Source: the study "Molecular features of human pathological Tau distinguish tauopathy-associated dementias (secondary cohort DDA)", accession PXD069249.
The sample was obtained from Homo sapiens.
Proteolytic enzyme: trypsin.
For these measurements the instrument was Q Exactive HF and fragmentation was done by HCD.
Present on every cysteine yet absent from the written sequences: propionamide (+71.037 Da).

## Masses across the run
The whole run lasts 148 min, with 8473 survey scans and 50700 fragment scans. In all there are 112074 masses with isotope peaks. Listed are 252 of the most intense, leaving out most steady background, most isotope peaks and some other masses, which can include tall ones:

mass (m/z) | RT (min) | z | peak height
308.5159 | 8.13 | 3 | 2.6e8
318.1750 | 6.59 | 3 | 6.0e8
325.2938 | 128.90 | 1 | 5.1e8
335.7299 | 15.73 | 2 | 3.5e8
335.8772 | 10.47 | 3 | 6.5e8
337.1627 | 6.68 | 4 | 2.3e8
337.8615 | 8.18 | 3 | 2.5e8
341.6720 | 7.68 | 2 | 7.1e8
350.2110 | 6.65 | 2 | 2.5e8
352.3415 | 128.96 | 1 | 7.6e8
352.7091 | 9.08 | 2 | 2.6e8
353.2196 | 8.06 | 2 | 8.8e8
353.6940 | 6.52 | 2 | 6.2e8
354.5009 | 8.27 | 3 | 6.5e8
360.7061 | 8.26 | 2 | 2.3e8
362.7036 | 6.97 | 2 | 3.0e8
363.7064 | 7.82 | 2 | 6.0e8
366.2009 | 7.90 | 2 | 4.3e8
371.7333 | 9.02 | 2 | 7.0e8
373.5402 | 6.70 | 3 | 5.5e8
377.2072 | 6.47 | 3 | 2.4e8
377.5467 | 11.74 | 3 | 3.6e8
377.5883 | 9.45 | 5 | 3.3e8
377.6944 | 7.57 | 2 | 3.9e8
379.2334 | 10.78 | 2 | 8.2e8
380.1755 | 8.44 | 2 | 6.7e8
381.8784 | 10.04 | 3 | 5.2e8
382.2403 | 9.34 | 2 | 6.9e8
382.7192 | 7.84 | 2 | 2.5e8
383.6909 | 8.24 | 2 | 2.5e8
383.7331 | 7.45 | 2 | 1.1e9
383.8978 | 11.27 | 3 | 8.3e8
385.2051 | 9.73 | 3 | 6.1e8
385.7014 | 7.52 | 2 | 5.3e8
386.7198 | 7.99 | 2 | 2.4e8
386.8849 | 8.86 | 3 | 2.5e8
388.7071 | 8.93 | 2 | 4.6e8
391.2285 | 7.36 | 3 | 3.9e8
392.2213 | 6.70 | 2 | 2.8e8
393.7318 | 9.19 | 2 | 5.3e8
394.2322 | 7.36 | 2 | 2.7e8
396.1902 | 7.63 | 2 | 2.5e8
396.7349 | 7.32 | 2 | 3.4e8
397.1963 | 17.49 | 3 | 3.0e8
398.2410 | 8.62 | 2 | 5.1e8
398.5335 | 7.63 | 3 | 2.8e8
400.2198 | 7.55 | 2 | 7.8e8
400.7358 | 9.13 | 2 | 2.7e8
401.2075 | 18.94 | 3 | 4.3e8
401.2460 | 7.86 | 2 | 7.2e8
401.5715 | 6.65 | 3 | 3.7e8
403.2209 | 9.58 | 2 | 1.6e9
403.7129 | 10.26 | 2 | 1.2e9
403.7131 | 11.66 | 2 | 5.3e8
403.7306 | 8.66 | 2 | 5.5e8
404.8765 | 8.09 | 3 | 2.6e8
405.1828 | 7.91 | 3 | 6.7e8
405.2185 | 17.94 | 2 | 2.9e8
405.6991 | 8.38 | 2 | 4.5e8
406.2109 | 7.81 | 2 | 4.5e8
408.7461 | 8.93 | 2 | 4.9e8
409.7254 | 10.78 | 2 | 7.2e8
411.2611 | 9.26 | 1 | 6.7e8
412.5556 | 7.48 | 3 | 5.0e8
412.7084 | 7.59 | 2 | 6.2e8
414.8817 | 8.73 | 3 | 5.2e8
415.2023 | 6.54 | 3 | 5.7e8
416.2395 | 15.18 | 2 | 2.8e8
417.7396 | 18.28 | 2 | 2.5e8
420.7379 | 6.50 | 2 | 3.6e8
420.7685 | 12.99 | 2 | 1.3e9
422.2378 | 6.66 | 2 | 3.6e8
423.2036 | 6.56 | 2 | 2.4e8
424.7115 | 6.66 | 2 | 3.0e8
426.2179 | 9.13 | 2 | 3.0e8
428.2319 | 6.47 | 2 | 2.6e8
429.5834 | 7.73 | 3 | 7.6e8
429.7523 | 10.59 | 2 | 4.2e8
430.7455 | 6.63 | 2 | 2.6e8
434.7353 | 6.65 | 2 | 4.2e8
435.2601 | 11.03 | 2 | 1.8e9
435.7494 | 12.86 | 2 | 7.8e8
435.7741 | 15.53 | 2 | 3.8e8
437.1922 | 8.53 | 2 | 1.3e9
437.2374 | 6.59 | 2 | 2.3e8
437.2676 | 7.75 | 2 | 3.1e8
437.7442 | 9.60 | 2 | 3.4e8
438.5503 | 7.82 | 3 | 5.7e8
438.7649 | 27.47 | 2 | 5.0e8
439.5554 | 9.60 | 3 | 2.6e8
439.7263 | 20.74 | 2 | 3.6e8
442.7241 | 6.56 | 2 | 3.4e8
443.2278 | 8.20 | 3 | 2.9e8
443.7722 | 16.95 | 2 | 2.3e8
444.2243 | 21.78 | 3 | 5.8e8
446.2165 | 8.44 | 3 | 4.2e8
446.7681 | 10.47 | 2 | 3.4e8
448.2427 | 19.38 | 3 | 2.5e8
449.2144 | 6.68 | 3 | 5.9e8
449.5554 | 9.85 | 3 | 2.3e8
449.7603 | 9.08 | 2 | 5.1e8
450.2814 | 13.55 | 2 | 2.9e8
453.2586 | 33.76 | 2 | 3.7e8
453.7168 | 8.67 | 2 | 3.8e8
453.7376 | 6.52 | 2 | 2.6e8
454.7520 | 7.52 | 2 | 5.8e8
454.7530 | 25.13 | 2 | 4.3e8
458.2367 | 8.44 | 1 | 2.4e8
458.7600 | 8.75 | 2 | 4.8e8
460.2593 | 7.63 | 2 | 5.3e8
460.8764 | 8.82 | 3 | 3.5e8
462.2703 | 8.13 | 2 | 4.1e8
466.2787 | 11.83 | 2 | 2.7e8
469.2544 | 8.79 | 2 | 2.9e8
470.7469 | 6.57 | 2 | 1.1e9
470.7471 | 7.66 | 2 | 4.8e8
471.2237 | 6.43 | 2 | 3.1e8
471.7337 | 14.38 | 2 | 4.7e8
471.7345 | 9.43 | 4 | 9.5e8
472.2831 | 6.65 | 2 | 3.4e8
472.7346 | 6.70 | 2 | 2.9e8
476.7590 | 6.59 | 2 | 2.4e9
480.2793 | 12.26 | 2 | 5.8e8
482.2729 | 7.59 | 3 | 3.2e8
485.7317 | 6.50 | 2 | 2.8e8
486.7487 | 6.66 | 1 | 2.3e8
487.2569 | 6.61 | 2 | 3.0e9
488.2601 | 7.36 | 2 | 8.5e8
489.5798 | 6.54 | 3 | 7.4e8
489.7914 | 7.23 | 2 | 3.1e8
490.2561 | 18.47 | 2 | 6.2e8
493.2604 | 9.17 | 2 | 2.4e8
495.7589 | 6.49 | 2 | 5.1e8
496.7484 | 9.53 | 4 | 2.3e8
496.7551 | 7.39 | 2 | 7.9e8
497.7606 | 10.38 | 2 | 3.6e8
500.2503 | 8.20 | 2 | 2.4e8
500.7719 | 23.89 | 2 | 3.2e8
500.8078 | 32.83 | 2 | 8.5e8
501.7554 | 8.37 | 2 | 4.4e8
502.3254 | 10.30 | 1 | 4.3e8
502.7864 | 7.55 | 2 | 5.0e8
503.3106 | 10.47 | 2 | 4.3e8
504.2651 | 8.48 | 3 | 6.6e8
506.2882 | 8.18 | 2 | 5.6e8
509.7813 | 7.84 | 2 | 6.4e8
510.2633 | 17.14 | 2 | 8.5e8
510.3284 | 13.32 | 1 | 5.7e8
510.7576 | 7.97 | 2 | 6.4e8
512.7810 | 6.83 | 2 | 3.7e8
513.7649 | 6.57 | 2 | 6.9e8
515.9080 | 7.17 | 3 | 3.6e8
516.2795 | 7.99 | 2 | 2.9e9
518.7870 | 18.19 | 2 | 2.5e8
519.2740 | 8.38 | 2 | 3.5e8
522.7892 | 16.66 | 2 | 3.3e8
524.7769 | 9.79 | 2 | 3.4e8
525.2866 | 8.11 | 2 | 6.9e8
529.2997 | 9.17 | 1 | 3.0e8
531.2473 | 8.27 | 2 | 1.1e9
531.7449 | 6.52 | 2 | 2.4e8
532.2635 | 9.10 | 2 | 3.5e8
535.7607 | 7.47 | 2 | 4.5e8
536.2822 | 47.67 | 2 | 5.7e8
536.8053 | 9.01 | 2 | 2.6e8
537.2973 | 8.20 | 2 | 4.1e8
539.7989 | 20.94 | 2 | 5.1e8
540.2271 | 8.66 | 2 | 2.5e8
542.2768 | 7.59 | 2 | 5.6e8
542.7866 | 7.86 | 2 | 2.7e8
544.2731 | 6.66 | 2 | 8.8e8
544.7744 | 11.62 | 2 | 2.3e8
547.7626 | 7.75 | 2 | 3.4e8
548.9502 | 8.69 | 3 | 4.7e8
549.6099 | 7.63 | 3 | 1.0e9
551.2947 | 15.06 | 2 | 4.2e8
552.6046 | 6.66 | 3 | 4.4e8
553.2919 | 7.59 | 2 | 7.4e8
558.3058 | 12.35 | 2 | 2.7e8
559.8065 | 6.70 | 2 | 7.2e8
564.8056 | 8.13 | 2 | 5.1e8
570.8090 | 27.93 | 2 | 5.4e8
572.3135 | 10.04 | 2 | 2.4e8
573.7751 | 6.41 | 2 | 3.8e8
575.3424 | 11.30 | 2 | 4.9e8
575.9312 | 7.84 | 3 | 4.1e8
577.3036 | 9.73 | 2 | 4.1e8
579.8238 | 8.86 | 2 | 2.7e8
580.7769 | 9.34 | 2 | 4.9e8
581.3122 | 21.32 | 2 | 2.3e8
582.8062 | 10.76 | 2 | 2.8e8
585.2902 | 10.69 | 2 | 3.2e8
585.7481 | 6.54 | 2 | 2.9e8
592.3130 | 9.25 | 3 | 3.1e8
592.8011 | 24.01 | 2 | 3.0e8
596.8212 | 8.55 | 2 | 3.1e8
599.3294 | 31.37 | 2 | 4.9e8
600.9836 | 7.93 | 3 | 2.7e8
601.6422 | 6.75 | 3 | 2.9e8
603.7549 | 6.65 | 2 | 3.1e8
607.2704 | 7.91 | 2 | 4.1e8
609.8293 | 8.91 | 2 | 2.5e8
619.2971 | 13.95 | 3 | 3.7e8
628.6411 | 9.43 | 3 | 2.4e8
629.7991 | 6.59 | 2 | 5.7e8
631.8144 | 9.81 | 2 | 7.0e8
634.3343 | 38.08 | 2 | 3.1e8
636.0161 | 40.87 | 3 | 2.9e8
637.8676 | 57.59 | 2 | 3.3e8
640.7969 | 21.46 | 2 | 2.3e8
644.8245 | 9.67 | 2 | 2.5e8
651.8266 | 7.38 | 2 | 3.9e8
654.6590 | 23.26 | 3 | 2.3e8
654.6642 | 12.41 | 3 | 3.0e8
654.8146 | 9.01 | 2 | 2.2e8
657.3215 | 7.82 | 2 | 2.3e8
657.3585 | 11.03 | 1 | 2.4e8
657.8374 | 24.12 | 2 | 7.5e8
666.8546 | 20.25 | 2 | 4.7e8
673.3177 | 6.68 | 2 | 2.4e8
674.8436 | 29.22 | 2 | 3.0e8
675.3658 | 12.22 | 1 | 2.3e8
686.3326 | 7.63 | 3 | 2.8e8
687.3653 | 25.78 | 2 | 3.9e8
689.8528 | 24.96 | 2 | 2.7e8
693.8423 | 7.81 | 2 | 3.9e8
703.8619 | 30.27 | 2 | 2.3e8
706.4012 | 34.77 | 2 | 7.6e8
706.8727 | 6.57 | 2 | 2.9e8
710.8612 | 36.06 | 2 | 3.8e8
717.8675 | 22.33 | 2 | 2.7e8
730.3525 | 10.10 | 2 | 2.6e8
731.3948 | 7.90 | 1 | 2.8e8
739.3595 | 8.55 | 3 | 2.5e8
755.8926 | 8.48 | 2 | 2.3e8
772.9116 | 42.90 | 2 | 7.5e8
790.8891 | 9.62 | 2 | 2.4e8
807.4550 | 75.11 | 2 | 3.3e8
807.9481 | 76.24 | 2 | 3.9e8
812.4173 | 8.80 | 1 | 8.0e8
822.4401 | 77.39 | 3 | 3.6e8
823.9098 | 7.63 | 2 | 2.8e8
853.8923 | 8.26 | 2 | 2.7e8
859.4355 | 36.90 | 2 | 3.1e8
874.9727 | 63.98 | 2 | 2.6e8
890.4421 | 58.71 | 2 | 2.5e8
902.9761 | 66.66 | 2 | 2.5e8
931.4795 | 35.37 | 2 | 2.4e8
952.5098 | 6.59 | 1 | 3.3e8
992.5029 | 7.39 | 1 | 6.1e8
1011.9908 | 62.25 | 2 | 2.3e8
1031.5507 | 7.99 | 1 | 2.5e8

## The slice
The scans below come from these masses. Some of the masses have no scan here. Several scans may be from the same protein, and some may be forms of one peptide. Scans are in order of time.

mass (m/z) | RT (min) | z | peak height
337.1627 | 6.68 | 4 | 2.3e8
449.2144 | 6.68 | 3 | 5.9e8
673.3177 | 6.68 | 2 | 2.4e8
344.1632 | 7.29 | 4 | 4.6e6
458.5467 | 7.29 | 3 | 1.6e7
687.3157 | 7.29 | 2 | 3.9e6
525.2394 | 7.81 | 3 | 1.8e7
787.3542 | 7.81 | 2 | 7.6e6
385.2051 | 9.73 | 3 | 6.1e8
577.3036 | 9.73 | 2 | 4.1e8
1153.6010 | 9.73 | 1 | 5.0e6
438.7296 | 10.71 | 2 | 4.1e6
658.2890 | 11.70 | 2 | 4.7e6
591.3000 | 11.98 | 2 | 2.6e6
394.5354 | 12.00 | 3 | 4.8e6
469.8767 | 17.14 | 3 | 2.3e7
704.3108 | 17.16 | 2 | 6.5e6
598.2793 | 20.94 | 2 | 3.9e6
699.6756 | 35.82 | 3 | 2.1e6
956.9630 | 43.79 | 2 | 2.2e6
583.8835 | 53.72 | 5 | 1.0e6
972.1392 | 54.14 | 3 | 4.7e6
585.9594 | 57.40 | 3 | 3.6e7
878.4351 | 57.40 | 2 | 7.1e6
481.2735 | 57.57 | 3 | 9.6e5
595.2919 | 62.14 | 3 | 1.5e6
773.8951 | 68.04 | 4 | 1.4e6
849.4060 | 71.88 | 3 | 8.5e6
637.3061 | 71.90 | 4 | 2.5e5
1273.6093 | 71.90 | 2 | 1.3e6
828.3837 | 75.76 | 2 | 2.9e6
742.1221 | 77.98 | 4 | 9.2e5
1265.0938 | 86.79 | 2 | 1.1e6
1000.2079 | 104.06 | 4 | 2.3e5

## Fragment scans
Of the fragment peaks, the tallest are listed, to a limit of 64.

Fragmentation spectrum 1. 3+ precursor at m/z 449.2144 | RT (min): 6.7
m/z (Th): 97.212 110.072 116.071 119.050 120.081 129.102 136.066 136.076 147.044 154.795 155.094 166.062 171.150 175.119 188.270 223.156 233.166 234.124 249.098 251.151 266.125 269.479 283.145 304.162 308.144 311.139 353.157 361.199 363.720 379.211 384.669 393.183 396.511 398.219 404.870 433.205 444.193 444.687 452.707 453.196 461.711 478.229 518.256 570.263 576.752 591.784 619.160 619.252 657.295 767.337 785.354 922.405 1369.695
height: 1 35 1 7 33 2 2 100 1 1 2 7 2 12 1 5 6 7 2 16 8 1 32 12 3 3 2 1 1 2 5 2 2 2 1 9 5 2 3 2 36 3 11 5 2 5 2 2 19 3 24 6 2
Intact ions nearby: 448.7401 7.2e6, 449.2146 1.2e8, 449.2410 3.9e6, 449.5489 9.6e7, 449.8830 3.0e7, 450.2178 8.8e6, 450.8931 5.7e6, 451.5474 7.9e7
Candidate peptides:
1) YFLHQSHEER | secure
Annotation: 136.076 is Imm-Y | 461.711 is y7++ | 110.072 is Imm-H | 120.081 is Imm-F | 283.145 is a2+ | 785.354 is y6+ | 657.295 is y5+ | 251.151 is LH internal | 175.119 is y1+ | 304.162 is y2+ | 518.256 is y8++ | 433.205 is y3+ | 266.125 is HQ internal | 922.405 is y7+ | 591.784 is y9++ | 570.263 is y4+ | 223.156 is LH-CO internal | 384.669 is y6-NH3++ | 452.707 is y7-H2O++ | 767.337 is y6-H2O+ | 311.139 is b2+ | 308.144 is y7+++ | 379.211 is LHQ internal | 398.219 is FLH internal | 453.196 is y7-NH3++ | 393.183 is y6++ | 353.157 is HQS internal

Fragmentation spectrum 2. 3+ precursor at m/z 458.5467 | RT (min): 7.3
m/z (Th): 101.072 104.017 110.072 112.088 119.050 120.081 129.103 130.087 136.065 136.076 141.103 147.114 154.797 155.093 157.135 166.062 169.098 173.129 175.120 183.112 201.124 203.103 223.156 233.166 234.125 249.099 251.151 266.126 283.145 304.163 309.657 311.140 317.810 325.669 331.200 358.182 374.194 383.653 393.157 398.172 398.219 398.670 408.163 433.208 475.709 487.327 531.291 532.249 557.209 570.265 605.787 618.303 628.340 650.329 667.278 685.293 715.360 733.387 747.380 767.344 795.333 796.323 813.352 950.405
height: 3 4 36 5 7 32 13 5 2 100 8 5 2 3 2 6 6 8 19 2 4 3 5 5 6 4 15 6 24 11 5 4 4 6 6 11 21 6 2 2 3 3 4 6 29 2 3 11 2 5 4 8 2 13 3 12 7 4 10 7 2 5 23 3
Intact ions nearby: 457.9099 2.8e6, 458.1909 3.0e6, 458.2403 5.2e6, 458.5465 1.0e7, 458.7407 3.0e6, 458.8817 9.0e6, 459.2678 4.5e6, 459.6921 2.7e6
Relative to scan 1, the neutral mass is about 28.00 Da heavier. The peaks in common include that scan's b2+, y1+, y2+, y3+ and y4+. Moved by the same mass, divided by the ion's charge: that scan's y5+ to 685.293, y6+ to 813.352, y7+ to 950.405, y7++ to 475.709, y8++ to 532.249.
Candidate peptides:
1) YFLHQS[Formyl]HEER | probable
Annotation: 136.076 is Imm-Y | 110.072 is Imm-H | 120.081 is Imm-F | 475.709 is y7++ | 283.145 is a2+ | 813.352 is y6+ | 175.120 is y1+ | 251.151 is LH internal | 685.293 is y5+ | 304.163 is y2+ | 532.249 is y8++ | 433.208 is y3+ | 266.126 is HQ internal | 112.088 is Imm-R-NH3 | 796.323 is y6-NH3+ | 223.156 is LH-CO internal | 570.265 is y4+ | 311.140 is b2+ | 605.787 is y9++ | 398.219 is FLH internal | 398.670 is y6-NH3++ | 667.278 is y5-H2O+ | 101.072 is Imm-Q | 950.405 is y7+ | 398.172 is y6-H2O++

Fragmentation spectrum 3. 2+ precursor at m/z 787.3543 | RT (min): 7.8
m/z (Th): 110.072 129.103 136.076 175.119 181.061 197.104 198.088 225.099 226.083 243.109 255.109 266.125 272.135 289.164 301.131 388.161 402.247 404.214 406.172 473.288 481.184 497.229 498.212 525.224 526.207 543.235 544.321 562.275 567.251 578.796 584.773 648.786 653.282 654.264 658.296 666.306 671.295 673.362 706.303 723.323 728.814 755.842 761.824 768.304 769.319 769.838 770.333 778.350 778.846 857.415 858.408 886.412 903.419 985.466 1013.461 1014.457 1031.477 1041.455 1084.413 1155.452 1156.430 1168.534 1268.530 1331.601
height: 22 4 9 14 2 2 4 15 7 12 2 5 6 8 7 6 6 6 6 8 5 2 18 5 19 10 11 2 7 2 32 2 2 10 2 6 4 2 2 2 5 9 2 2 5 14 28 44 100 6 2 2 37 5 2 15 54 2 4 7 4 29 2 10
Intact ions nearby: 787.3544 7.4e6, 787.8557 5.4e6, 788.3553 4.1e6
Candidate peptides:
1) QNYHQDS[Formyl]EAAINR | probable
Annotation: 778.846 is p-NH3++ | 1031.477 is y9+ | 778.350 is p-H2O++ | 903.419 is y8+ | 584.773 is y10++ | 1168.534 is y10+ | 110.072 is Imm-H | 526.207 is b4-NH3+ | 225.099 is b2-H2O+ | 1014.457 is y9-NH3+ | 175.119 is y1+ | 243.109 is b2+ | 544.321 is y5+ | 1331.601 is y11+ | 543.235 is b4+ | 654.264 is b5-NH3+ | 136.076 is Imm-Y | 289.164 is y2+ | 473.288 is y4+ | 301.131 is YH internal | 1155.452 is b10-NH3+ | 226.083 is b2-NH3+ | 406.172 is b3+ | 388.161 is b3-H2O+ | 402.247 is y3+ | 272.135 is y2-NH3+ | 666.306 is y11++ | 525.224 is b4-H2O+ | 266.125 is HQ internal | 1084.413 is b9-NH3+ | 671.295 is b5+ | 1268.530 is b11-NH3+ | 673.362 is y6+ | 723.323 is y12++ | 1013.461 is y9-H2O+ | 768.304 is b6-H2O+ | 653.282 is b5-H2O+

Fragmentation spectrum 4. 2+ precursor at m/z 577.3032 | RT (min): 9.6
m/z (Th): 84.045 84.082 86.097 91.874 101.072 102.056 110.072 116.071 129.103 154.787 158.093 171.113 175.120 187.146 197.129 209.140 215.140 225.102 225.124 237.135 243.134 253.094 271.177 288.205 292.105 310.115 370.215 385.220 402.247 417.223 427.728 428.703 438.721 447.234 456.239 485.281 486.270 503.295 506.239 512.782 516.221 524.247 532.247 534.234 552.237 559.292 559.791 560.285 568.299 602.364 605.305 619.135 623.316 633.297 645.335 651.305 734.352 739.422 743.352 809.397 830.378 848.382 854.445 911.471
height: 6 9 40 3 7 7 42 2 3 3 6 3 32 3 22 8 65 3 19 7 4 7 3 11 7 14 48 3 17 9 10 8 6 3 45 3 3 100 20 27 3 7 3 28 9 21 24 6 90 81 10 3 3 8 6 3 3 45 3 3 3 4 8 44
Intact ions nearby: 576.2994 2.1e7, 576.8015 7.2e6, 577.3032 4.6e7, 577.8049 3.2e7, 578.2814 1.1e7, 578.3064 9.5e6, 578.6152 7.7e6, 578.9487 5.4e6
Candidate peptides:
1) ELGDHVTNLR | secure
Annotation: 503.295 is y4+ | 568.299 is p-H2O++ | 602.364 is y5+ | 215.140 is a2+ | 370.215 is y6++ | 739.422 is y6+ | 456.239 is y8++ | 911.471 is y8+ | 110.072 is Imm-H | 86.097 is Imm-L/I | 175.120 is y1+ | 534.234 is b5-H2O+ | 512.782 is y9++ | 225.124 is b2-H2O+ | 402.247 is y3+ | 310.115 is GDH internal | 288.205 is y2+ | 427.728 is y7++ | 552.237 is b5+ | 633.297 is b6-H2O+ | 854.445 is y7+ | 209.140 is HV-CO internal | 524.247 is a5+ | 102.056 is a1+ | 253.094 is DH internal | 237.135 is HV internal | 158.093 is y1-NH3+ | 84.045 is Imm-E-H2O | 243.134 is b2+ | 651.305 is b6+ | 271.177 is y2-NH3+ | 171.113 is LG internal | 447.234 is y8-H2O++ | 623.316 is a6+ | 734.352 is b7-H2O+ | 385.220 is y3-NH3+ | 486.270 is y4-NH3+ | 485.281 is y4-H2O+

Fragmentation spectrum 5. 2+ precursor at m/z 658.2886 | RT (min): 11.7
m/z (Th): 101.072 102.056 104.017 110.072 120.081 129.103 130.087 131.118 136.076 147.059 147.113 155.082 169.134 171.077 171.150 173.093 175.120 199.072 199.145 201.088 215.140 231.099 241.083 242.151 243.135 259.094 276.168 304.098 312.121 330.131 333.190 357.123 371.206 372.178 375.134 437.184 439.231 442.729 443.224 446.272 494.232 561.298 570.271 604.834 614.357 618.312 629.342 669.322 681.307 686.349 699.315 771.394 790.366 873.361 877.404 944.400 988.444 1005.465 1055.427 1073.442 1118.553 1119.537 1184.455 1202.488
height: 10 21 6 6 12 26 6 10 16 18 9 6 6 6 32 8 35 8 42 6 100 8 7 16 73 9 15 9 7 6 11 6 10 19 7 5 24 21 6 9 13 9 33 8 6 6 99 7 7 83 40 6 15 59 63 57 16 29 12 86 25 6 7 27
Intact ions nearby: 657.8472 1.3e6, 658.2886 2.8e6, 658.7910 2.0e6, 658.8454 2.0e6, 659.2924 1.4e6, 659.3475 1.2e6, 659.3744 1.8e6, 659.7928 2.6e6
Candidate peptides:
1) IEEACEMYTR | secure
Annotation: 215.140 is a2+ | 1073.442 is y8+ | 243.135 is b2+ | 873.361 is y6+ | 944.400 is y7+ | 699.315 is y5+ | 175.120 is y1+ | 570.271 is y4+ | 1202.488 is y9+ | 439.231 is y3+ | 102.056 is Imm-E | 372.178 is b3+ | 136.076 is Imm-Y | 276.168 is y2+ | 1055.427 is y8-H2O+ | 259.094 is EE internal | 304.098 is CE internal | 231.099 is EE-CO internal | 173.093 is EA-CO internal | 241.083 is EE-H2O internal | 681.307 is y5-H2O+ | 312.121 is EEA-H2O internal | 375.134 is EAC internal | 201.088 is EA internal | 330.131 is EEA internal | 357.123 is EAC-H2O internal | 437.184 is y6++

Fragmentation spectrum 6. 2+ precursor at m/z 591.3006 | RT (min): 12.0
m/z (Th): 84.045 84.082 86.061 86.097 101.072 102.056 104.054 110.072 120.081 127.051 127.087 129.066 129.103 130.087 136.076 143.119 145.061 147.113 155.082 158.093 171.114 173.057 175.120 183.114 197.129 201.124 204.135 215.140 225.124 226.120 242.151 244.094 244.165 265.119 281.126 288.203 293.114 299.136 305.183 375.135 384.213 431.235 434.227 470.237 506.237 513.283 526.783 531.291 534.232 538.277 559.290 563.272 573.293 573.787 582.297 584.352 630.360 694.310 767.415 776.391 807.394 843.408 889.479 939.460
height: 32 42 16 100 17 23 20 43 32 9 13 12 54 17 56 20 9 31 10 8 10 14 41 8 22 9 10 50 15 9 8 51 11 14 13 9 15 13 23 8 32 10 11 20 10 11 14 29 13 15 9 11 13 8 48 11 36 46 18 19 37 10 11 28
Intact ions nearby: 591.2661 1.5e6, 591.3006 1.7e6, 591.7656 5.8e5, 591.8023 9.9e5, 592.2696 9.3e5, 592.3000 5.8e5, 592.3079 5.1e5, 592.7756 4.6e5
Against scan 4, the neutral mass is about 27.99 Da heavier. Shared peaks include scan 4's y1+ and y2+. Shifted by that mass, divided by the ion's charge: scan 4's y4+ to 531.291, y5+ to 630.360, y6+ to 767.415, y6++ to 384.213, y8+ to 939.460.
Candidate peptides:
1) ELGDHVT[Formyl]NLR | probable
Annotation: 86.097 is Imm-L/I | 215.140 is a2+ | 582.297 is p-H2O++ | 110.072 is Imm-H | 175.120 is y1+ | 630.360 is y5+ | 84.045 is Imm-E-H2O | 384.213 is y6++ | 531.291 is y4+ | 939.460 is y8+ | 102.056 is a1+ | 470.237 is y8++ | 767.415 is y6+ | 225.124 is b2-H2O+ | 526.783 is y9++ | 534.232 is b5-H2O+ | 513.283 is y4-H2O+ | 288.203 is y2+ | 158.093 is y1-NH3+

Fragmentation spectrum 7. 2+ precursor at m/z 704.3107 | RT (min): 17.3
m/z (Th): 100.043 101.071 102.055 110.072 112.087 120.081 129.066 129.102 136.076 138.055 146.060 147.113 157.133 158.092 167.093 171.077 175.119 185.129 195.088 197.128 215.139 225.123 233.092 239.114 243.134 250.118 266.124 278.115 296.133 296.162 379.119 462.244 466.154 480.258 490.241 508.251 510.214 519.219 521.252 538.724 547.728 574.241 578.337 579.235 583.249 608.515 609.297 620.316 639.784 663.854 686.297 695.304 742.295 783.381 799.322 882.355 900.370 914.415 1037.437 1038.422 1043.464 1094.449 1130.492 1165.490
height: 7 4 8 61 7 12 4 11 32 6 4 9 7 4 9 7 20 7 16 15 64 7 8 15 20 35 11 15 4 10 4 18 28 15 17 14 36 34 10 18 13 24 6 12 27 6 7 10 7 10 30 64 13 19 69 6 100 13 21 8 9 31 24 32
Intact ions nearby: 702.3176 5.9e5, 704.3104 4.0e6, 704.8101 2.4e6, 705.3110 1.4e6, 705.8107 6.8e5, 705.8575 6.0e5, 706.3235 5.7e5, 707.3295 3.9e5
Candidate peptides:
1) NYSEMYVTCAR | probable
Annotation: 695.304 is p-H2O++ | 250.118 is a2+ | 136.076 is Imm-Y | 1130.492 is y9+ | 175.119 is y1+ | 783.381 is y6+ | 278.115 is b2+ | 914.415 is y7+ | 521.252 is y4+ | 620.316 is y5+ | 1043.464 is y8+ | 102.055 is Imm-E | 112.087 is Imm-R-NH3 | 158.092 is y1-NH3+

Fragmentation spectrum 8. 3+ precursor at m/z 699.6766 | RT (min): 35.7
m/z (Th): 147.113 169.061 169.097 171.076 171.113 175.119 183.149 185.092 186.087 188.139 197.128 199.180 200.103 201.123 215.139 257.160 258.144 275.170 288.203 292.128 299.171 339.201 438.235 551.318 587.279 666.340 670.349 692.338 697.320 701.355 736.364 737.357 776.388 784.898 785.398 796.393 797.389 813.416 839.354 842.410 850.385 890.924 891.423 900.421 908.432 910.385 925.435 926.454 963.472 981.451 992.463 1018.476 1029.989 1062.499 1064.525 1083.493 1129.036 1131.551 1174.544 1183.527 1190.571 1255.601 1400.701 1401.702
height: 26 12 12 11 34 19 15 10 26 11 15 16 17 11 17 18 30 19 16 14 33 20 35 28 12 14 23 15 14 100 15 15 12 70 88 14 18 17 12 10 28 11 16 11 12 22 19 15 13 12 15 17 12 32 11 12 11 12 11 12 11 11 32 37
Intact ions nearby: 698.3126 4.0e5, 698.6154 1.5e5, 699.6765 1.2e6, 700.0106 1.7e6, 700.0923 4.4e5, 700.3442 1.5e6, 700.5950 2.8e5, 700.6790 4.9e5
Candidate peptides:
1) LGQS[Formyl]DPAPLQHQMDIYQK | probable
Annotation: 785.398 is y13++ isotope | 784.898 is y13++ | 1401.702 is y11+ isotope | 438.235 is y3+ | 171.113 is b2+ | 299.171 is b3+ | 1062.499 is y8+ | 1400.701 is y11+ | 258.144 is y2-NH3+ | 551.318 is y4+ | 147.113 is y1+ | 186.087 is GQ internal | 339.201 is PLQ internal | 275.170 is y2+ | 925.435 is y7+ | 797.389 is y6+ | 257.160 is y2-H2O+ | 1018.476 is b10-NH3+ | 891.423 is y15-NH3++ | 992.463 is y17++ | 736.364 is y12++ | 692.338 is y11-NH3++ | 292.128 is YQ internal | 697.320 is b7+ | 666.340 is y5+ | 169.097 is PA internal | 776.388 is y13-NH3++ | 908.432 is y7-NH3+ | 587.279 is y9-NH3++ | 890.924 is y15-H2O++ | 1190.571 is y9+ | 842.410 is y14++

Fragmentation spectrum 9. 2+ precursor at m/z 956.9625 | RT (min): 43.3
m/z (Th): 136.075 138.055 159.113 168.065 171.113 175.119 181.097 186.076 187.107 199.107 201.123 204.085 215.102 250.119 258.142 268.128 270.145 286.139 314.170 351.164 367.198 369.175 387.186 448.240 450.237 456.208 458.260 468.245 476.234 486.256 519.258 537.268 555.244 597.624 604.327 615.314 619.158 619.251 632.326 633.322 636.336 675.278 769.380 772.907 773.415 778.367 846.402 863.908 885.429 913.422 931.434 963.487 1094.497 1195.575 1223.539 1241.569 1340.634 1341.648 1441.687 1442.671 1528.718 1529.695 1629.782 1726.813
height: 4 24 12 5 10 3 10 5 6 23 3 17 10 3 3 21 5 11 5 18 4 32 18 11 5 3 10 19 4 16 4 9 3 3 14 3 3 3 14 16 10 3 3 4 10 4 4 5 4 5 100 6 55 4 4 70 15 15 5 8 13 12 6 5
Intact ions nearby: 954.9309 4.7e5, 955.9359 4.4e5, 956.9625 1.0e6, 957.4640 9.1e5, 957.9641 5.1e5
Candidate peptides:
1) SVPTSTVFYPS[Formyl]DGVATEK | favoured
2) SVPTSTVFYPSDGVAT[Formyl]EK | outside chance
Same sequence; the site is what is uncertain.
Annotation, assuming the first: 931.434 is y9+ | 1241.569 is y11+ | 1094.497 is y10+ | 199.107 is PT internal | 268.128 is PTS-H2O internal | 387.186 is PTST internal | 486.256 is PTSTV internal | 633.322 is PTSTVF internal | 1341.648 is y12+ isotope | 1340.634 is y12+ | 604.327 is y6+ | 1528.718 is y14+ | 159.113 is a2+ | 286.139 is PTS internal | 448.240 is y4+ | 181.097 is PT-H2O internal | 171.113 is VA internal | 1629.782 is y15+ | 187.107 is b2+ | 863.908 is y16++ | 1441.687 is y13+ | 1726.813 is y16+ | 913.422 is y9-H2O+ | 1223.539 is y11-H2O+ | 367.198 is b4-H2O+ | 136.075 is Imm-Y | 555.244 is PS[Formyl]DGVA internal | 258.142 is y2-H2O+ | 201.123 is TV internal

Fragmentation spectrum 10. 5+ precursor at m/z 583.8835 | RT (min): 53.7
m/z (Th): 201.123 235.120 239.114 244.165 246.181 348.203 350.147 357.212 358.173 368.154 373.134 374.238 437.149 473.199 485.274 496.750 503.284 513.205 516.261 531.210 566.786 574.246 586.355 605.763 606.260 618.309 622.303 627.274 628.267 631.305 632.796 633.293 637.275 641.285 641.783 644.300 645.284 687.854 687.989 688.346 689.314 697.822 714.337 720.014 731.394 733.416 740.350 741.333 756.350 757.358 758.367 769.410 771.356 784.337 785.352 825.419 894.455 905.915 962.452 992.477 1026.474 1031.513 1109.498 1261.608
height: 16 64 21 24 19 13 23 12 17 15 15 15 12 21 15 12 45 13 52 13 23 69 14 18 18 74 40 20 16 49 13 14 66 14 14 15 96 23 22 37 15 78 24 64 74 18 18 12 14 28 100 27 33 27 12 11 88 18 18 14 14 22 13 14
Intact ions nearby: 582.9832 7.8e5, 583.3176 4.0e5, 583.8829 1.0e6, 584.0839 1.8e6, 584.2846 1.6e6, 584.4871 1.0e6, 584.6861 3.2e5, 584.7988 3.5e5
Candidate peptides:
1) LATDKNDPHLCDFIETHYLN[Deamidated]EQVK | secure
Annotation: 758.367 is b7+ | 894.455 is y7+ | 697.822 is b12++ | 731.394 is y6+ | 618.309 is y5+ | 637.275 is PHLCD internal | 235.120 is PH internal | 720.014 is y17+++ | 516.261 is y8++ | 631.305 is y10++ | 503.284 is y4+ | 622.303 is y10-H2O++ | 771.356 is b13++ | 687.854 is y11++ | 350.147 is DPH internal | 566.786 is y9++ | 1031.513 is y8+ | 239.114 is TH internal | 473.199 is DKND internal | 246.181 is y2+ | 962.452 is y15++ | 740.350 is b7-H2O+ | 905.915 is y14++ | 358.173 is DKN internal | 485.274 is y4-H2O+ | 374.238 is y3+ | 373.134 is N[Deamidated]EQ internal | 368.154 is ETH internal | 689.314 is b12-NH3++ | 992.477 is b9+ | 1261.608 is y10+ | 348.203 is PHL internal | 357.212 is y3-NH3+ | 741.333 is b7-NH3+ | 437.149 is CDF internal

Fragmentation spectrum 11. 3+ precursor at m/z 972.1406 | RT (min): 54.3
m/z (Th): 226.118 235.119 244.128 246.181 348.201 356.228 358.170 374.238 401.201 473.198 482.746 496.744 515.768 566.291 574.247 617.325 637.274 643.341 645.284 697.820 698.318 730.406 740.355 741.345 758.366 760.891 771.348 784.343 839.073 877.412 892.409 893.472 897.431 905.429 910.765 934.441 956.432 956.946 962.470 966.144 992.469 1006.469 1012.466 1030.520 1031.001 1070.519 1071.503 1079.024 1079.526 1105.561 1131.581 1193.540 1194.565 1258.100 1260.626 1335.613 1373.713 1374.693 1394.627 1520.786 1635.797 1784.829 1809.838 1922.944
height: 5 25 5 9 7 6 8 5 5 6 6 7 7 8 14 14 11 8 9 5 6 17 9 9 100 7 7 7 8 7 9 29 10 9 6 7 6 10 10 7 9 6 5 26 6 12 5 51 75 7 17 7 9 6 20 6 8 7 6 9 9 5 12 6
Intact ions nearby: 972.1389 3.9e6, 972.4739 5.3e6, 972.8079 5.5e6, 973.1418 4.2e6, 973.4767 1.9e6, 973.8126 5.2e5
Relative to scan 10, this peptide measures about 0.98 Da lighter. Recurring here: that scan's b7+, b9+, b12++, b13++, y2+ and y3+. Moved by the same mass, divided by the ion's charge: that scan's y5+ to 617.325, y6+ to 730.406, y7+ to 893.472, y8+ to 1030.520, y8++ to 515.768.
Candidate peptides:
1) LATDKNDPHLCDFIETHYLNEQVK | secure
Annotation: 758.366 is b7+ | 1079.526 is y17++ isotope | 1079.024 is y17++ | 893.472 is y7+ | 1030.520 is y8+ | 235.119 is PH internal | 1260.626 is y10+ | 1131.581 is y9+ | 730.406 is y6+ | 617.325 is y5+ | 1809.838 is y14+ | 1070.519 is y17-NH3++ | 637.274 is PHLCD internal | 1520.786 is y12+ | 992.469 is b9+ | 905.429 is y14++ | 741.345 is b7-NH3+ | 1635.797 is y13+ | 740.355 is b7-H2O+ | 892.409 is b15++ | 246.181 is y2+ | 358.170 is DKN internal | 643.341 is b6+ | 566.291 is y9++ | 1373.713 is y11+ | 1193.540 is y19++ | 760.891 is y12++ | 966.144 is p-H2O+++ | 515.768 is y8++ | 496.744 is b9++ | 934.441 is b16-NH3++ | 784.343 is PHLCDF internal | 1105.561 is b10+ | 771.348 is b13++ | 348.201 is PHL internal | 910.765 is y22+++ | 1922.944 is y15+ | 1394.627 is b12+ | 698.318 is b12++ isotope | 356.228 is y3-H2O+ | 473.198 is DKND internal | 374.238 is y3+ | 401.201 is b4+ | 244.128 is DK internal | 697.820 is b12++

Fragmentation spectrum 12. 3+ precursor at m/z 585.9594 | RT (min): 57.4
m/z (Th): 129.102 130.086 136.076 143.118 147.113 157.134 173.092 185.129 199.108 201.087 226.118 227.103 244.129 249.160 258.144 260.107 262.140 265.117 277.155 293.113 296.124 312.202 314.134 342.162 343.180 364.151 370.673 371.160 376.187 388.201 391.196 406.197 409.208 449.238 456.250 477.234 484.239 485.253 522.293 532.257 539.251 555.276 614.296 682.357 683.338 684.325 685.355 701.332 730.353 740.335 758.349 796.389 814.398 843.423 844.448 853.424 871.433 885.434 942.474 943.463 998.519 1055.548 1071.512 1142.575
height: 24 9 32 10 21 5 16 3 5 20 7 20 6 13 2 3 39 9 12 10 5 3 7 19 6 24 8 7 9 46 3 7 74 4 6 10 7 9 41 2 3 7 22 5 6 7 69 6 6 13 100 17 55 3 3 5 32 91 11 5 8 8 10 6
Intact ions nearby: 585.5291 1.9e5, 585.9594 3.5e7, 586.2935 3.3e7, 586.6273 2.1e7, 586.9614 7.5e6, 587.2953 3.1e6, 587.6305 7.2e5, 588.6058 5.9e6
Candidate peptides:
1) KMGAPESGLAEYLFDK | secure
Annotation: 758.349 is b8+ | 885.434 is y7+ | 409.208 is y3+ | 685.355 is y5+ | 814.398 is y6+ | 388.201 is b4+ | 522.293 is y4+ | 262.140 is y2+ | 136.076 is Imm-Y | 871.433 is b9+ | 364.151 is AEY internal | 129.102 is y1-H2O+ | 614.296 is b6+ | 147.113 is y1+ | 201.087 is AE internal | 227.103 is PE internal | 342.162 is b7-H2O++ | 796.389 is y6-H2O+ | 173.092 is AE-CO internal | 249.160 is YL-CO internal | 740.335 is b8-H2O+ | 277.155 is YL internal | 942.474 is b10+ | 293.113 is EY internal | 477.234 is LAEY internal | 1071.512 is b11+ | 130.086 is y1-NH3+ | 485.253 is b5+ | 376.187 is LFD internal | 265.117 is EY-CO internal | 998.519 is y8+ | 370.673 is b8-H2O++ | 1055.548 is y9+ | 226.118 is GAP internal | 484.239 is PESGL internal | 555.276 is PESGLA internal | 314.134 is PES internal | 406.197 is EYL internal | 701.332 is b7+ | 1142.575 is y10+ | 244.129 is y2-H2O+ | 730.353 is a8+ | 343.180 is y5++ | 199.108 is PE-CO internal | 853.424 is b9-H2O+ | 296.124 is PES-H2O internal | 157.134 is LA-CO internal | 185.129 is LA internal | 539.251 is YLFD internal | 260.107 is MGA internal | 391.196 is y3-H2O+ | 258.144 is SGL internal

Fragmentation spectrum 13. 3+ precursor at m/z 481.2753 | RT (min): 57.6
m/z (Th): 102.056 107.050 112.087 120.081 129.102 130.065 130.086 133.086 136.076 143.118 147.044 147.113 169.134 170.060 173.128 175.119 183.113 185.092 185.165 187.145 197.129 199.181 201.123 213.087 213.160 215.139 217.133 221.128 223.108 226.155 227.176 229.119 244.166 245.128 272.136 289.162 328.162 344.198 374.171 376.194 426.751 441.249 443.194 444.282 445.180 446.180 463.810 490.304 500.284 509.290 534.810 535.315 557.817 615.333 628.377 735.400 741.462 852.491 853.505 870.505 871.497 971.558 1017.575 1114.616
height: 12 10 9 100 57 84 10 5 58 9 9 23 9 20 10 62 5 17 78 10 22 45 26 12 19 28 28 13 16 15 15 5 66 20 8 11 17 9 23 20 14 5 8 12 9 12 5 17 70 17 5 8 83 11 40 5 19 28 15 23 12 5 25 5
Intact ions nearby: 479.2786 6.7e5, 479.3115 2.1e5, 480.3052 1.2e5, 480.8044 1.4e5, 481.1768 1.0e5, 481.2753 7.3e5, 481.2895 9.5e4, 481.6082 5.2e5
Candidate peptides:
1) VLDPFT[Formyl]IKPLDR | probable
Annotation: 120.081 is Imm-F | 557.817 is y9++ | 185.165 is a2+ | 500.284 is y4+ | 175.119 is y1+ | 628.377 is y5+ | 852.491 is y7-H2O+ | 217.133 is PF-CO internal | 201.123 is LD-CO internal | 1017.575 is y8+ | 374.171 is PFT[Formyl] internal | 870.505 is y7+ | 245.128 is PF internal | 741.462 is y6+ | 213.160 is b2+ | 509.290 is y8++ | 185.092 is DP-CO internal | 226.155 is KP internal | 426.751 is y7-H2O++ | 213.087 is DP internal | 615.333 is y10++ | 112.087 is Imm-R-NH3 | 272.136 is y2-H2O+ | 229.119 is LD internal | 1114.616 is y9+

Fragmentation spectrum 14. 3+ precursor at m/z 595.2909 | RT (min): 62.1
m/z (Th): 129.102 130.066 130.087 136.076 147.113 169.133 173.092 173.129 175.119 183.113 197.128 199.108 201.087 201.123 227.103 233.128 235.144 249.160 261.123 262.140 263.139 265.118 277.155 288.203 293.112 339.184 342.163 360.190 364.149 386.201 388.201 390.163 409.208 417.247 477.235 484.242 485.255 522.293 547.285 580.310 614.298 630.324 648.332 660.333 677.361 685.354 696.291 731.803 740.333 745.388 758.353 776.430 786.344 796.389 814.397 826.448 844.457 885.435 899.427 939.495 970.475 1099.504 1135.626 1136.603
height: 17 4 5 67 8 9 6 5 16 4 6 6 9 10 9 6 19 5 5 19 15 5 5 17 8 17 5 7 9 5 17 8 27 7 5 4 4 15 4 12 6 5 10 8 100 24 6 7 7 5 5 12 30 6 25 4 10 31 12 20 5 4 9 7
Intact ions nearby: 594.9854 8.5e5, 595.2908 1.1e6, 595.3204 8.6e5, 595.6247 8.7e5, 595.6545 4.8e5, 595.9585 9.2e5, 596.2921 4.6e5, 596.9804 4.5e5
Relative to scan 12, the neutral mass is about 27.99 Da heavier. The peaks in common include scan 12's b6+, y1+, y2+, y3+, y4+, y5+, y6+ and y7+. Moved by the same mass: scan 12's b8+ to 786.344, b9+ to 899.427, b10+ to 970.475, b11+ to 1099.504.
Candidate peptides:
1) KMGAPES[Formyl]GLAEYLFDK | probable
Annotation: 136.076 is Imm-Y | 885.435 is y7+ | 786.344 is b8+ | 409.208 is y3+ | 814.397 is y6+ | 685.354 is y5+ | 262.140 is y2+ | 129.102 is y1-H2O+ | 388.201 is b4+ | 522.293 is y4+ | 899.427 is b9+ | 364.149 is AEY internal | 147.113 is y1+ | 796.389 is y6-H2O+ | 614.298 is b6+ | 477.235 is LAEY internal | 130.087 is y1-NH3+ | 970.475 is b10+ | 758.353 is a8+ | 1099.504 is b11+ | 485.255 is b5+

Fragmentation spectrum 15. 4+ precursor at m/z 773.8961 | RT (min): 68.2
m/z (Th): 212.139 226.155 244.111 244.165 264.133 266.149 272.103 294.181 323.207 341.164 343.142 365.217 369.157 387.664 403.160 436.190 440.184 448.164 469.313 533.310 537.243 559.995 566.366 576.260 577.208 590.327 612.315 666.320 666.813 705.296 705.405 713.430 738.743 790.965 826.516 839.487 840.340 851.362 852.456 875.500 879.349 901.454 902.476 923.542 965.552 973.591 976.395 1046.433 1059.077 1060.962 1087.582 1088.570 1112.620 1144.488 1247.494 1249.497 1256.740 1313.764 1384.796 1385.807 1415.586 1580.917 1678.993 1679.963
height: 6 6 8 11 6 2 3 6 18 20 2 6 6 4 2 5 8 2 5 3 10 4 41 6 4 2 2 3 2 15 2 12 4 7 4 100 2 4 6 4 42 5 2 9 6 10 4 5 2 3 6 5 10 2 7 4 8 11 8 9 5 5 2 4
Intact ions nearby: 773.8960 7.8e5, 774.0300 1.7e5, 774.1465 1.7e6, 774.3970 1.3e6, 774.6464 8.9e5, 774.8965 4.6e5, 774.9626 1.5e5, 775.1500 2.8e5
Candidate peptides:
1) KCCVECPPCPAPPVAGPSVFLFPPKPK | secure
Annotation: 839.487 is y16++ | 879.349 is b6+ | 566.366 is y5+ | 323.207 is PPK internal | 705.296 is b5+ | 713.430 is y6+ | 1313.764 is y12+ | 244.165 is y2+ | 537.243 is b8++ | 973.591 is y8+ | 923.542 is y18++ | 1385.807 is y13+ isotope | 1384.796 is y13+ | 1256.740 is y11+ | 244.111 is CP-CO internal | 440.184 is b6++ | 790.965 is y15++ | 1247.494 is b9+ | 365.217 is APPV internal | 226.155 is y2-H2O+ | 369.157 is CPP internal | 294.181 is PPV internal | 576.260 is b4+ | 1580.917 is y15+ | 469.313 is y4+ | 1415.586 is b11+ | 559.995 is y16+++ | 826.516 is y7+ | 976.395 is b7+ | 577.208 is CCVE internal | 738.743 is y21+++ | 533.310 is PAPPVA internal | 272.103 is CP internal | 343.142 is CPA internal | 266.149 is PAP internal | 1059.077 is y20++ | 448.164 is CCV internal

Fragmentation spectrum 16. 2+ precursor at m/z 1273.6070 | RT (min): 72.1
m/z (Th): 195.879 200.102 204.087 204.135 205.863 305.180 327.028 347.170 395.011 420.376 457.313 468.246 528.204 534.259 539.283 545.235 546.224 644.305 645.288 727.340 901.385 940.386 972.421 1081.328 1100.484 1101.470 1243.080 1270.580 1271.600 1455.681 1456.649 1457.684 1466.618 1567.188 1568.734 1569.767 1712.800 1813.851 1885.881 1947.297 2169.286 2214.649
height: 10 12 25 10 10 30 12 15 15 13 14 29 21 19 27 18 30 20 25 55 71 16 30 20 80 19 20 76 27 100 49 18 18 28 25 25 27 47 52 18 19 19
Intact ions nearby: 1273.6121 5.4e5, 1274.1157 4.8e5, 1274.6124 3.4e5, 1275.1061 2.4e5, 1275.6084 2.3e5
Candidate peptides:
1) QAFTDVATGSLGQGLGAACGMAYTGK | secure
Annotation: 1455.681 is y15+ | 1100.484 is y11+ | 1270.580 is y13+ | 901.385 is y8+ | 727.340 is y7+ | 1813.851 is y19+ | 305.180 is y3+ | 546.224 is b5-NH3+ | 972.421 is y9+ | 468.246 is y4+ | 539.283 is y5+ | 1712.800 is y18+ | 645.288 is b6-NH3+ | 1568.734 is y16+ | 644.305 is b6-H2O+ | 545.235 is b5-H2O+ | 347.170 is b3+ | 200.102 is b2+ | 204.135 is y2+

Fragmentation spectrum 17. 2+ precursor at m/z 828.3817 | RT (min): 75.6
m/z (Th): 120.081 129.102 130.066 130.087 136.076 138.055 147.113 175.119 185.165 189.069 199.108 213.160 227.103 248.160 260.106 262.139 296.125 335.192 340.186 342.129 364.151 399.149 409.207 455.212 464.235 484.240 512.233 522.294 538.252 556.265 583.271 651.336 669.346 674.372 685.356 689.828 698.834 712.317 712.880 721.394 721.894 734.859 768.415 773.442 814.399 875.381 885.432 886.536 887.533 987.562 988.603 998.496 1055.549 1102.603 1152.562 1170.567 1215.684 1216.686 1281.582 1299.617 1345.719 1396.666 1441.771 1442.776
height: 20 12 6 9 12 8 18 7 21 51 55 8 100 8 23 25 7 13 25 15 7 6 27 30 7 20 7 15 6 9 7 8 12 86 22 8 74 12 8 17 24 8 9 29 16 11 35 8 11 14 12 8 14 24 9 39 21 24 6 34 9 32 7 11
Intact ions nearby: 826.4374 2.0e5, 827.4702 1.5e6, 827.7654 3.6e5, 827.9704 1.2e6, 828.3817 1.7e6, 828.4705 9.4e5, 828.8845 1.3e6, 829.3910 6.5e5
Against scan 14, this peptide measures about 128.10 Da lighter. The peaks in common include that scan's y1+, y2+, y3+, y4+, y5+, y6+ and y7+. Shifted by that mass: that scan's b4+ to 260.106 (b3+ here).
Candidate peptides:
1) MGAPES[Formyl]GLAEYLFDK | probable
Annotation: 698.834 is y12++ | 189.069 is b2+ | 1170.567 is y10+ | 885.432 is y7+ | 1299.617 is y11+ | 1396.666 is y12+ | 409.207 is y3+ | 262.139 is y2+ | 260.106 is b3+ | 685.356 is y5+ | 120.081 is Imm-F | 147.113 is y1+ | 814.399 is y6+ | 342.129 is PES[Formyl] internal | 522.294 is y4+ | 1055.549 is y9+ | 136.076 is Imm-Y | 129.102 is y1-H2O+ | 1152.562 is y10-H2O+ | 130.087 is y1-NH3+ | 689.828 is y12-H2O++ | 512.233 is PES[Formyl]GL internal | 583.271 is PES[Formyl]GLA internal | 364.151 is AEY internal | 399.149 is PES[Formyl]G internal

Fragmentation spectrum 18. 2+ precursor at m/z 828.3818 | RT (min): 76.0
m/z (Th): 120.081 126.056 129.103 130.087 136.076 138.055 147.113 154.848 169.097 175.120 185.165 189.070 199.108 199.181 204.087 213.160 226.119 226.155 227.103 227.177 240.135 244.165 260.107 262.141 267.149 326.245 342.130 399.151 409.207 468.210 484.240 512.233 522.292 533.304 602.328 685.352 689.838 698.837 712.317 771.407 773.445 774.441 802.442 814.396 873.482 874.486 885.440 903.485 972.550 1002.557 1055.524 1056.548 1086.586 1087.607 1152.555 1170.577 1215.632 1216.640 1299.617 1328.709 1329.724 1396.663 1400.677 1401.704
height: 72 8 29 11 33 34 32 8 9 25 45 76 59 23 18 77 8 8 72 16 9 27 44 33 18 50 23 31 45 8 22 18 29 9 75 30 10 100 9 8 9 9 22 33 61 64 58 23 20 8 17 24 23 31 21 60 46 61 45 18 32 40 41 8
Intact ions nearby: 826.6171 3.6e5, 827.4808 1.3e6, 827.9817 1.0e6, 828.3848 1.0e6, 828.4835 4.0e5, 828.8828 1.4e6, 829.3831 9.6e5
Same precursor as scan 17 and at about the same time. The peaks in common include scan 17's y4+, y5+, y6+, y7+, y10+, y11+, y12+ and y12++.
Candidate peptides:
1) MGAPES[Formyl]GLAEYLFDK | probable
Annotation: 698.837 is y12++ | 189.070 is b2+ | 120.081 is Imm-F | 1170.577 is y10+ | 885.440 is y7+ | 1299.617 is y11+ | 409.207 is y3+ | 260.107 is b3+ | 1396.663 is y12+ | 262.141 is y2+ | 814.396 is y6+ | 136.076 is Imm-Y | 147.113 is y1+ | 399.151 is PES[Formyl]G internal | 685.352 is y5+ | 129.103 is y1-H2O+ | 522.292 is y4+ | 342.130 is PES[Formyl] internal | 1152.555 is y10-H2O+ | 512.233 is PES[Formyl]GL internal | 1055.524 is y9+ | 130.087 is y1-NH3+ | 689.838 is y12-H2O++ | 226.119 is GAP internal

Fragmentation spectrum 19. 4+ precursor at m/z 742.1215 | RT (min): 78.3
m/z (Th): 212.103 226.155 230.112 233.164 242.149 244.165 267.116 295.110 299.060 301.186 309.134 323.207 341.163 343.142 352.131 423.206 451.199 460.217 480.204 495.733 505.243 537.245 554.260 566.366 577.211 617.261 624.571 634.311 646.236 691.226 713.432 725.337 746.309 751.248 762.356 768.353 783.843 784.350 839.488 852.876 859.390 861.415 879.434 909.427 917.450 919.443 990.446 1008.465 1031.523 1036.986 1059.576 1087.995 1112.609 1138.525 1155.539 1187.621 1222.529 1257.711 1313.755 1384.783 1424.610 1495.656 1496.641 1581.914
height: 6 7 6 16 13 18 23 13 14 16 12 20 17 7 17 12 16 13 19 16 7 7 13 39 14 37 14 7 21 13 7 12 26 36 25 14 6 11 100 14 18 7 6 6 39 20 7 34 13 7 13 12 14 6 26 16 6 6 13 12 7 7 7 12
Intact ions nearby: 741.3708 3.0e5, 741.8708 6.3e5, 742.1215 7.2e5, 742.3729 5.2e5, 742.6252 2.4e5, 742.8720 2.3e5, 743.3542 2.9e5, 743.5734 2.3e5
Candidate peptides:
1) CCVECPPCPAPPVAGPSVFLFPPKPK with an M+1 precursor | probable
Annotation: 839.488 is y16++ | 566.366 is y5+ | 751.248 is b5+ | 323.207 is PPK internal | 244.165 is y2+ | 577.211 is b4+ | 1313.755 is y12+ | 1384.783 is y13+ | 713.432 is y6+ | 343.142 is CPA internal | 537.245 is PPCPA internal | 226.155 is y2-H2O+

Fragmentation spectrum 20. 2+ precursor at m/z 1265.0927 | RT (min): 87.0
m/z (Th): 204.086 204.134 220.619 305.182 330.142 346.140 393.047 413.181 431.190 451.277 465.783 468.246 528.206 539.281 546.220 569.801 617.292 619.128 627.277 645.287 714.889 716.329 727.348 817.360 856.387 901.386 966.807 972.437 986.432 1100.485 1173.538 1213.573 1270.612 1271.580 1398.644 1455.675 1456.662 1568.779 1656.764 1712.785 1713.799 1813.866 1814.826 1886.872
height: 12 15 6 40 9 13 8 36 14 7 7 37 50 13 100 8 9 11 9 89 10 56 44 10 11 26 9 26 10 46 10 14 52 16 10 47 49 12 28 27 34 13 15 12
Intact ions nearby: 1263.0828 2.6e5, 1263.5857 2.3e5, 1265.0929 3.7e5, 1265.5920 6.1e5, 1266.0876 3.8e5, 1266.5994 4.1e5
Against scan 16, the neutral mass is about 17.03 Da lighter. Recurring here: scan 16's y5+, y7+, y8+, y9+, y11+, y15+, y18+ and y19+. Shifted by that mass: that scan's b3+ to 330.142.
Candidate peptides:
1) [Gln->pyro-Glu]-QAFTDVATGSLGQGLGAACGMAYTGK | secure
Annotation: 546.220 is b5+ | 645.287 is b6+ | 716.329 is b7+ | 1270.612 is y13+ | 528.206 is b5-H2O+ | 1455.675 is y15+ | 1100.485 is y11+ | 727.348 is y7+ | 305.182 is y3+ | 468.246 is y4+ | 413.181 is b4-H2O+ | 1713.799 is y18+ isotope | 1712.785 is y18+ | 972.437 is y9+ | 901.386 is y8+ | 204.134 is y2+ | 431.190 is b4+ | 1213.573 is y12+ | 539.281 is y5+ | 1813.866 is y19+ | 1568.779 is y16+ | 856.387 is b9-H2O+ | 817.360 is b8+ | 1398.644 is y14+ | 617.292 is a6+ | 330.142 is b3+ | 627.277 is b6-H2O+

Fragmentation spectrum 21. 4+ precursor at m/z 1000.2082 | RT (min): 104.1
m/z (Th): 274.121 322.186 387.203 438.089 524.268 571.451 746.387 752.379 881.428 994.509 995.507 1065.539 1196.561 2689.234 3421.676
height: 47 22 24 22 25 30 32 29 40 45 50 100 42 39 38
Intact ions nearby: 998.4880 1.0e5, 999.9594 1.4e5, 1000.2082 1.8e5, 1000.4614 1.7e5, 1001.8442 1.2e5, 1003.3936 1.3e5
Candidate peptides:
1) MAAISESNINLCGSHCGVSIGEDGPSQMALEDLAMFR with an M+2 precursor | favoured
2) MAAISESN[Deamidated]INLCGSHCGVSIGEDGPSQMALEDLAMFR with an M+1 precursor | outside chance
3) MAAISESNIN[Deamidated]LCGSHCGVSIGEDGPSQMALEDLAMFR with an M+1 precursor | outside chance
The 1 Da shift has two readings: isotope or deamidation.
Annotation, assuming the first: 1065.539 is y9+ | 995.507 is y8+ isotope | 274.121 is b3+ | 994.509 is y8+ | 1196.561 is y10+ | 881.428 is y7+ | 752.379 is y6+ | 524.268 is y4+ | 387.203 is b4+ | 322.186 is y2+

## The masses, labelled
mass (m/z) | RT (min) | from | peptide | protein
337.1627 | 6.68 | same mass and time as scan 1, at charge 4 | YFLHQSHEER | FTH1
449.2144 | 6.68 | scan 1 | YFLHQSHEER | FTH1
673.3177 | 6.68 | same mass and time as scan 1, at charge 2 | YFLHQSHEER | FTH1
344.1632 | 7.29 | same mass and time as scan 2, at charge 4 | YFLHQS[Formyl]HEER | FTH1
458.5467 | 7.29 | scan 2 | YFLHQS[Formyl]HEER | FTH1
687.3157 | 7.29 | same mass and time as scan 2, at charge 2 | YFLHQS[Formyl]HEER | FTH1
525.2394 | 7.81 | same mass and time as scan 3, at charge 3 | QNYHQDS[Formyl]EAAINR | FTH1
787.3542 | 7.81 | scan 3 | QNYHQDS[Formyl]EAAINR | FTH1
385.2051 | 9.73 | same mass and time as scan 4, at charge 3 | ELGDHVTNLR | FTH1
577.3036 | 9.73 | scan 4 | ELGDHVTNLR | FTH1
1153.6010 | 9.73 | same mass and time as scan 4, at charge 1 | ELGDHVTNLR | FTH1
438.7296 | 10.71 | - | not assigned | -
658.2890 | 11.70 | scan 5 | IEEACEMYTR | NAPB
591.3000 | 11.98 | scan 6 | ELGDHVT[Formyl]NLR | FTH1
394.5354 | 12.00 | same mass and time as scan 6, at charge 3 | ELGDHVT[Formyl]NLR | FTH1
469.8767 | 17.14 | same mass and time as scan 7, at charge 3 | NYSEMYVTCAR | RGN
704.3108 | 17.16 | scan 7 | NYSEMYVTCAR | RGN
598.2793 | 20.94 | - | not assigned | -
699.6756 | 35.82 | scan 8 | LGQS[Formyl]DPAPLQHQMDIYQK | TKT
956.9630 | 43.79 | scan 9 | SVPTSTVFYPS[Formyl]DGVATEK (uncertain) | TKT, if the peptide is right
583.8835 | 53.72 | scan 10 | LATDKNDPHLCDFIETHYLN[Deamidated]EQVK | FTH1
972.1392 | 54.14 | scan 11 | LATDKNDPHLCDFIETHYLNEQVK | FTH1
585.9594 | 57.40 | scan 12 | KMGAPESGLAEYLFDK | FTH1
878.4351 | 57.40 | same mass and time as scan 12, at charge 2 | KMGAPESGLAEYLFDK | FTH1
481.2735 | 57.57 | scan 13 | VLDPFT[Formyl]IKPLDR | TKT
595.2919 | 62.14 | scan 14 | KMGAPES[Formyl]GLAEYLFDK | FTH1
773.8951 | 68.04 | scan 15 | KCCVECPPCPAPPVAGPSVFLFPPKPK | IGHG2
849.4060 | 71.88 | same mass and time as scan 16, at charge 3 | QAFTDVATGSLGQGLGAACGMAYTGK | TKT
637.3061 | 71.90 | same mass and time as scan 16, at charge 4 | QAFTDVATGSLGQGLGAACGMAYTGK | TKT
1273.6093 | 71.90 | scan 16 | QAFTDVATGSLGQGLGAACGMAYTGK | TKT
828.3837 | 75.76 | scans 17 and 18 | MGAPES[Formyl]GLAEYLFDK | FTH1
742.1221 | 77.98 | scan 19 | CCVECPPCPAPPVAGPSVFLFPPKPK with an M+1 precursor | IGHG2
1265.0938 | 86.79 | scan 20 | [Gln->pyro-Glu]-QAFTDVATGSLGQGLGAACGMAYTGK | TKT
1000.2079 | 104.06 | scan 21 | MAAISESNINLCGSHCGVSIGEDGPSQMALEDLAMFR with an M+2 precursor (uncertain) | TKT

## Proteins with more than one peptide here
- Scans 1, 2, 3, 4, 6, 10, 11, 12, 14, 17 and 18: 6 peptides of Ferritin heavy chain (FTH1, P02794). These scans cover residues 11-23, 55-64, 121-144 and 148-173 of its 183 residues.
- Scans 8, 13, 16, 20 and 21: 4 peptides of Transketolase (TKT, P29401). These scans cover residues 115-140, 187-204, 402-438 and 531-542 of its 623 residues. Scan 9 may belong here too.
- Scans 15 and 19: 2 peptides of Immunoglobulin heavy constant gamma 2 (IGHG2, P01859). These scans cover residues 101-127 of its 395 residues.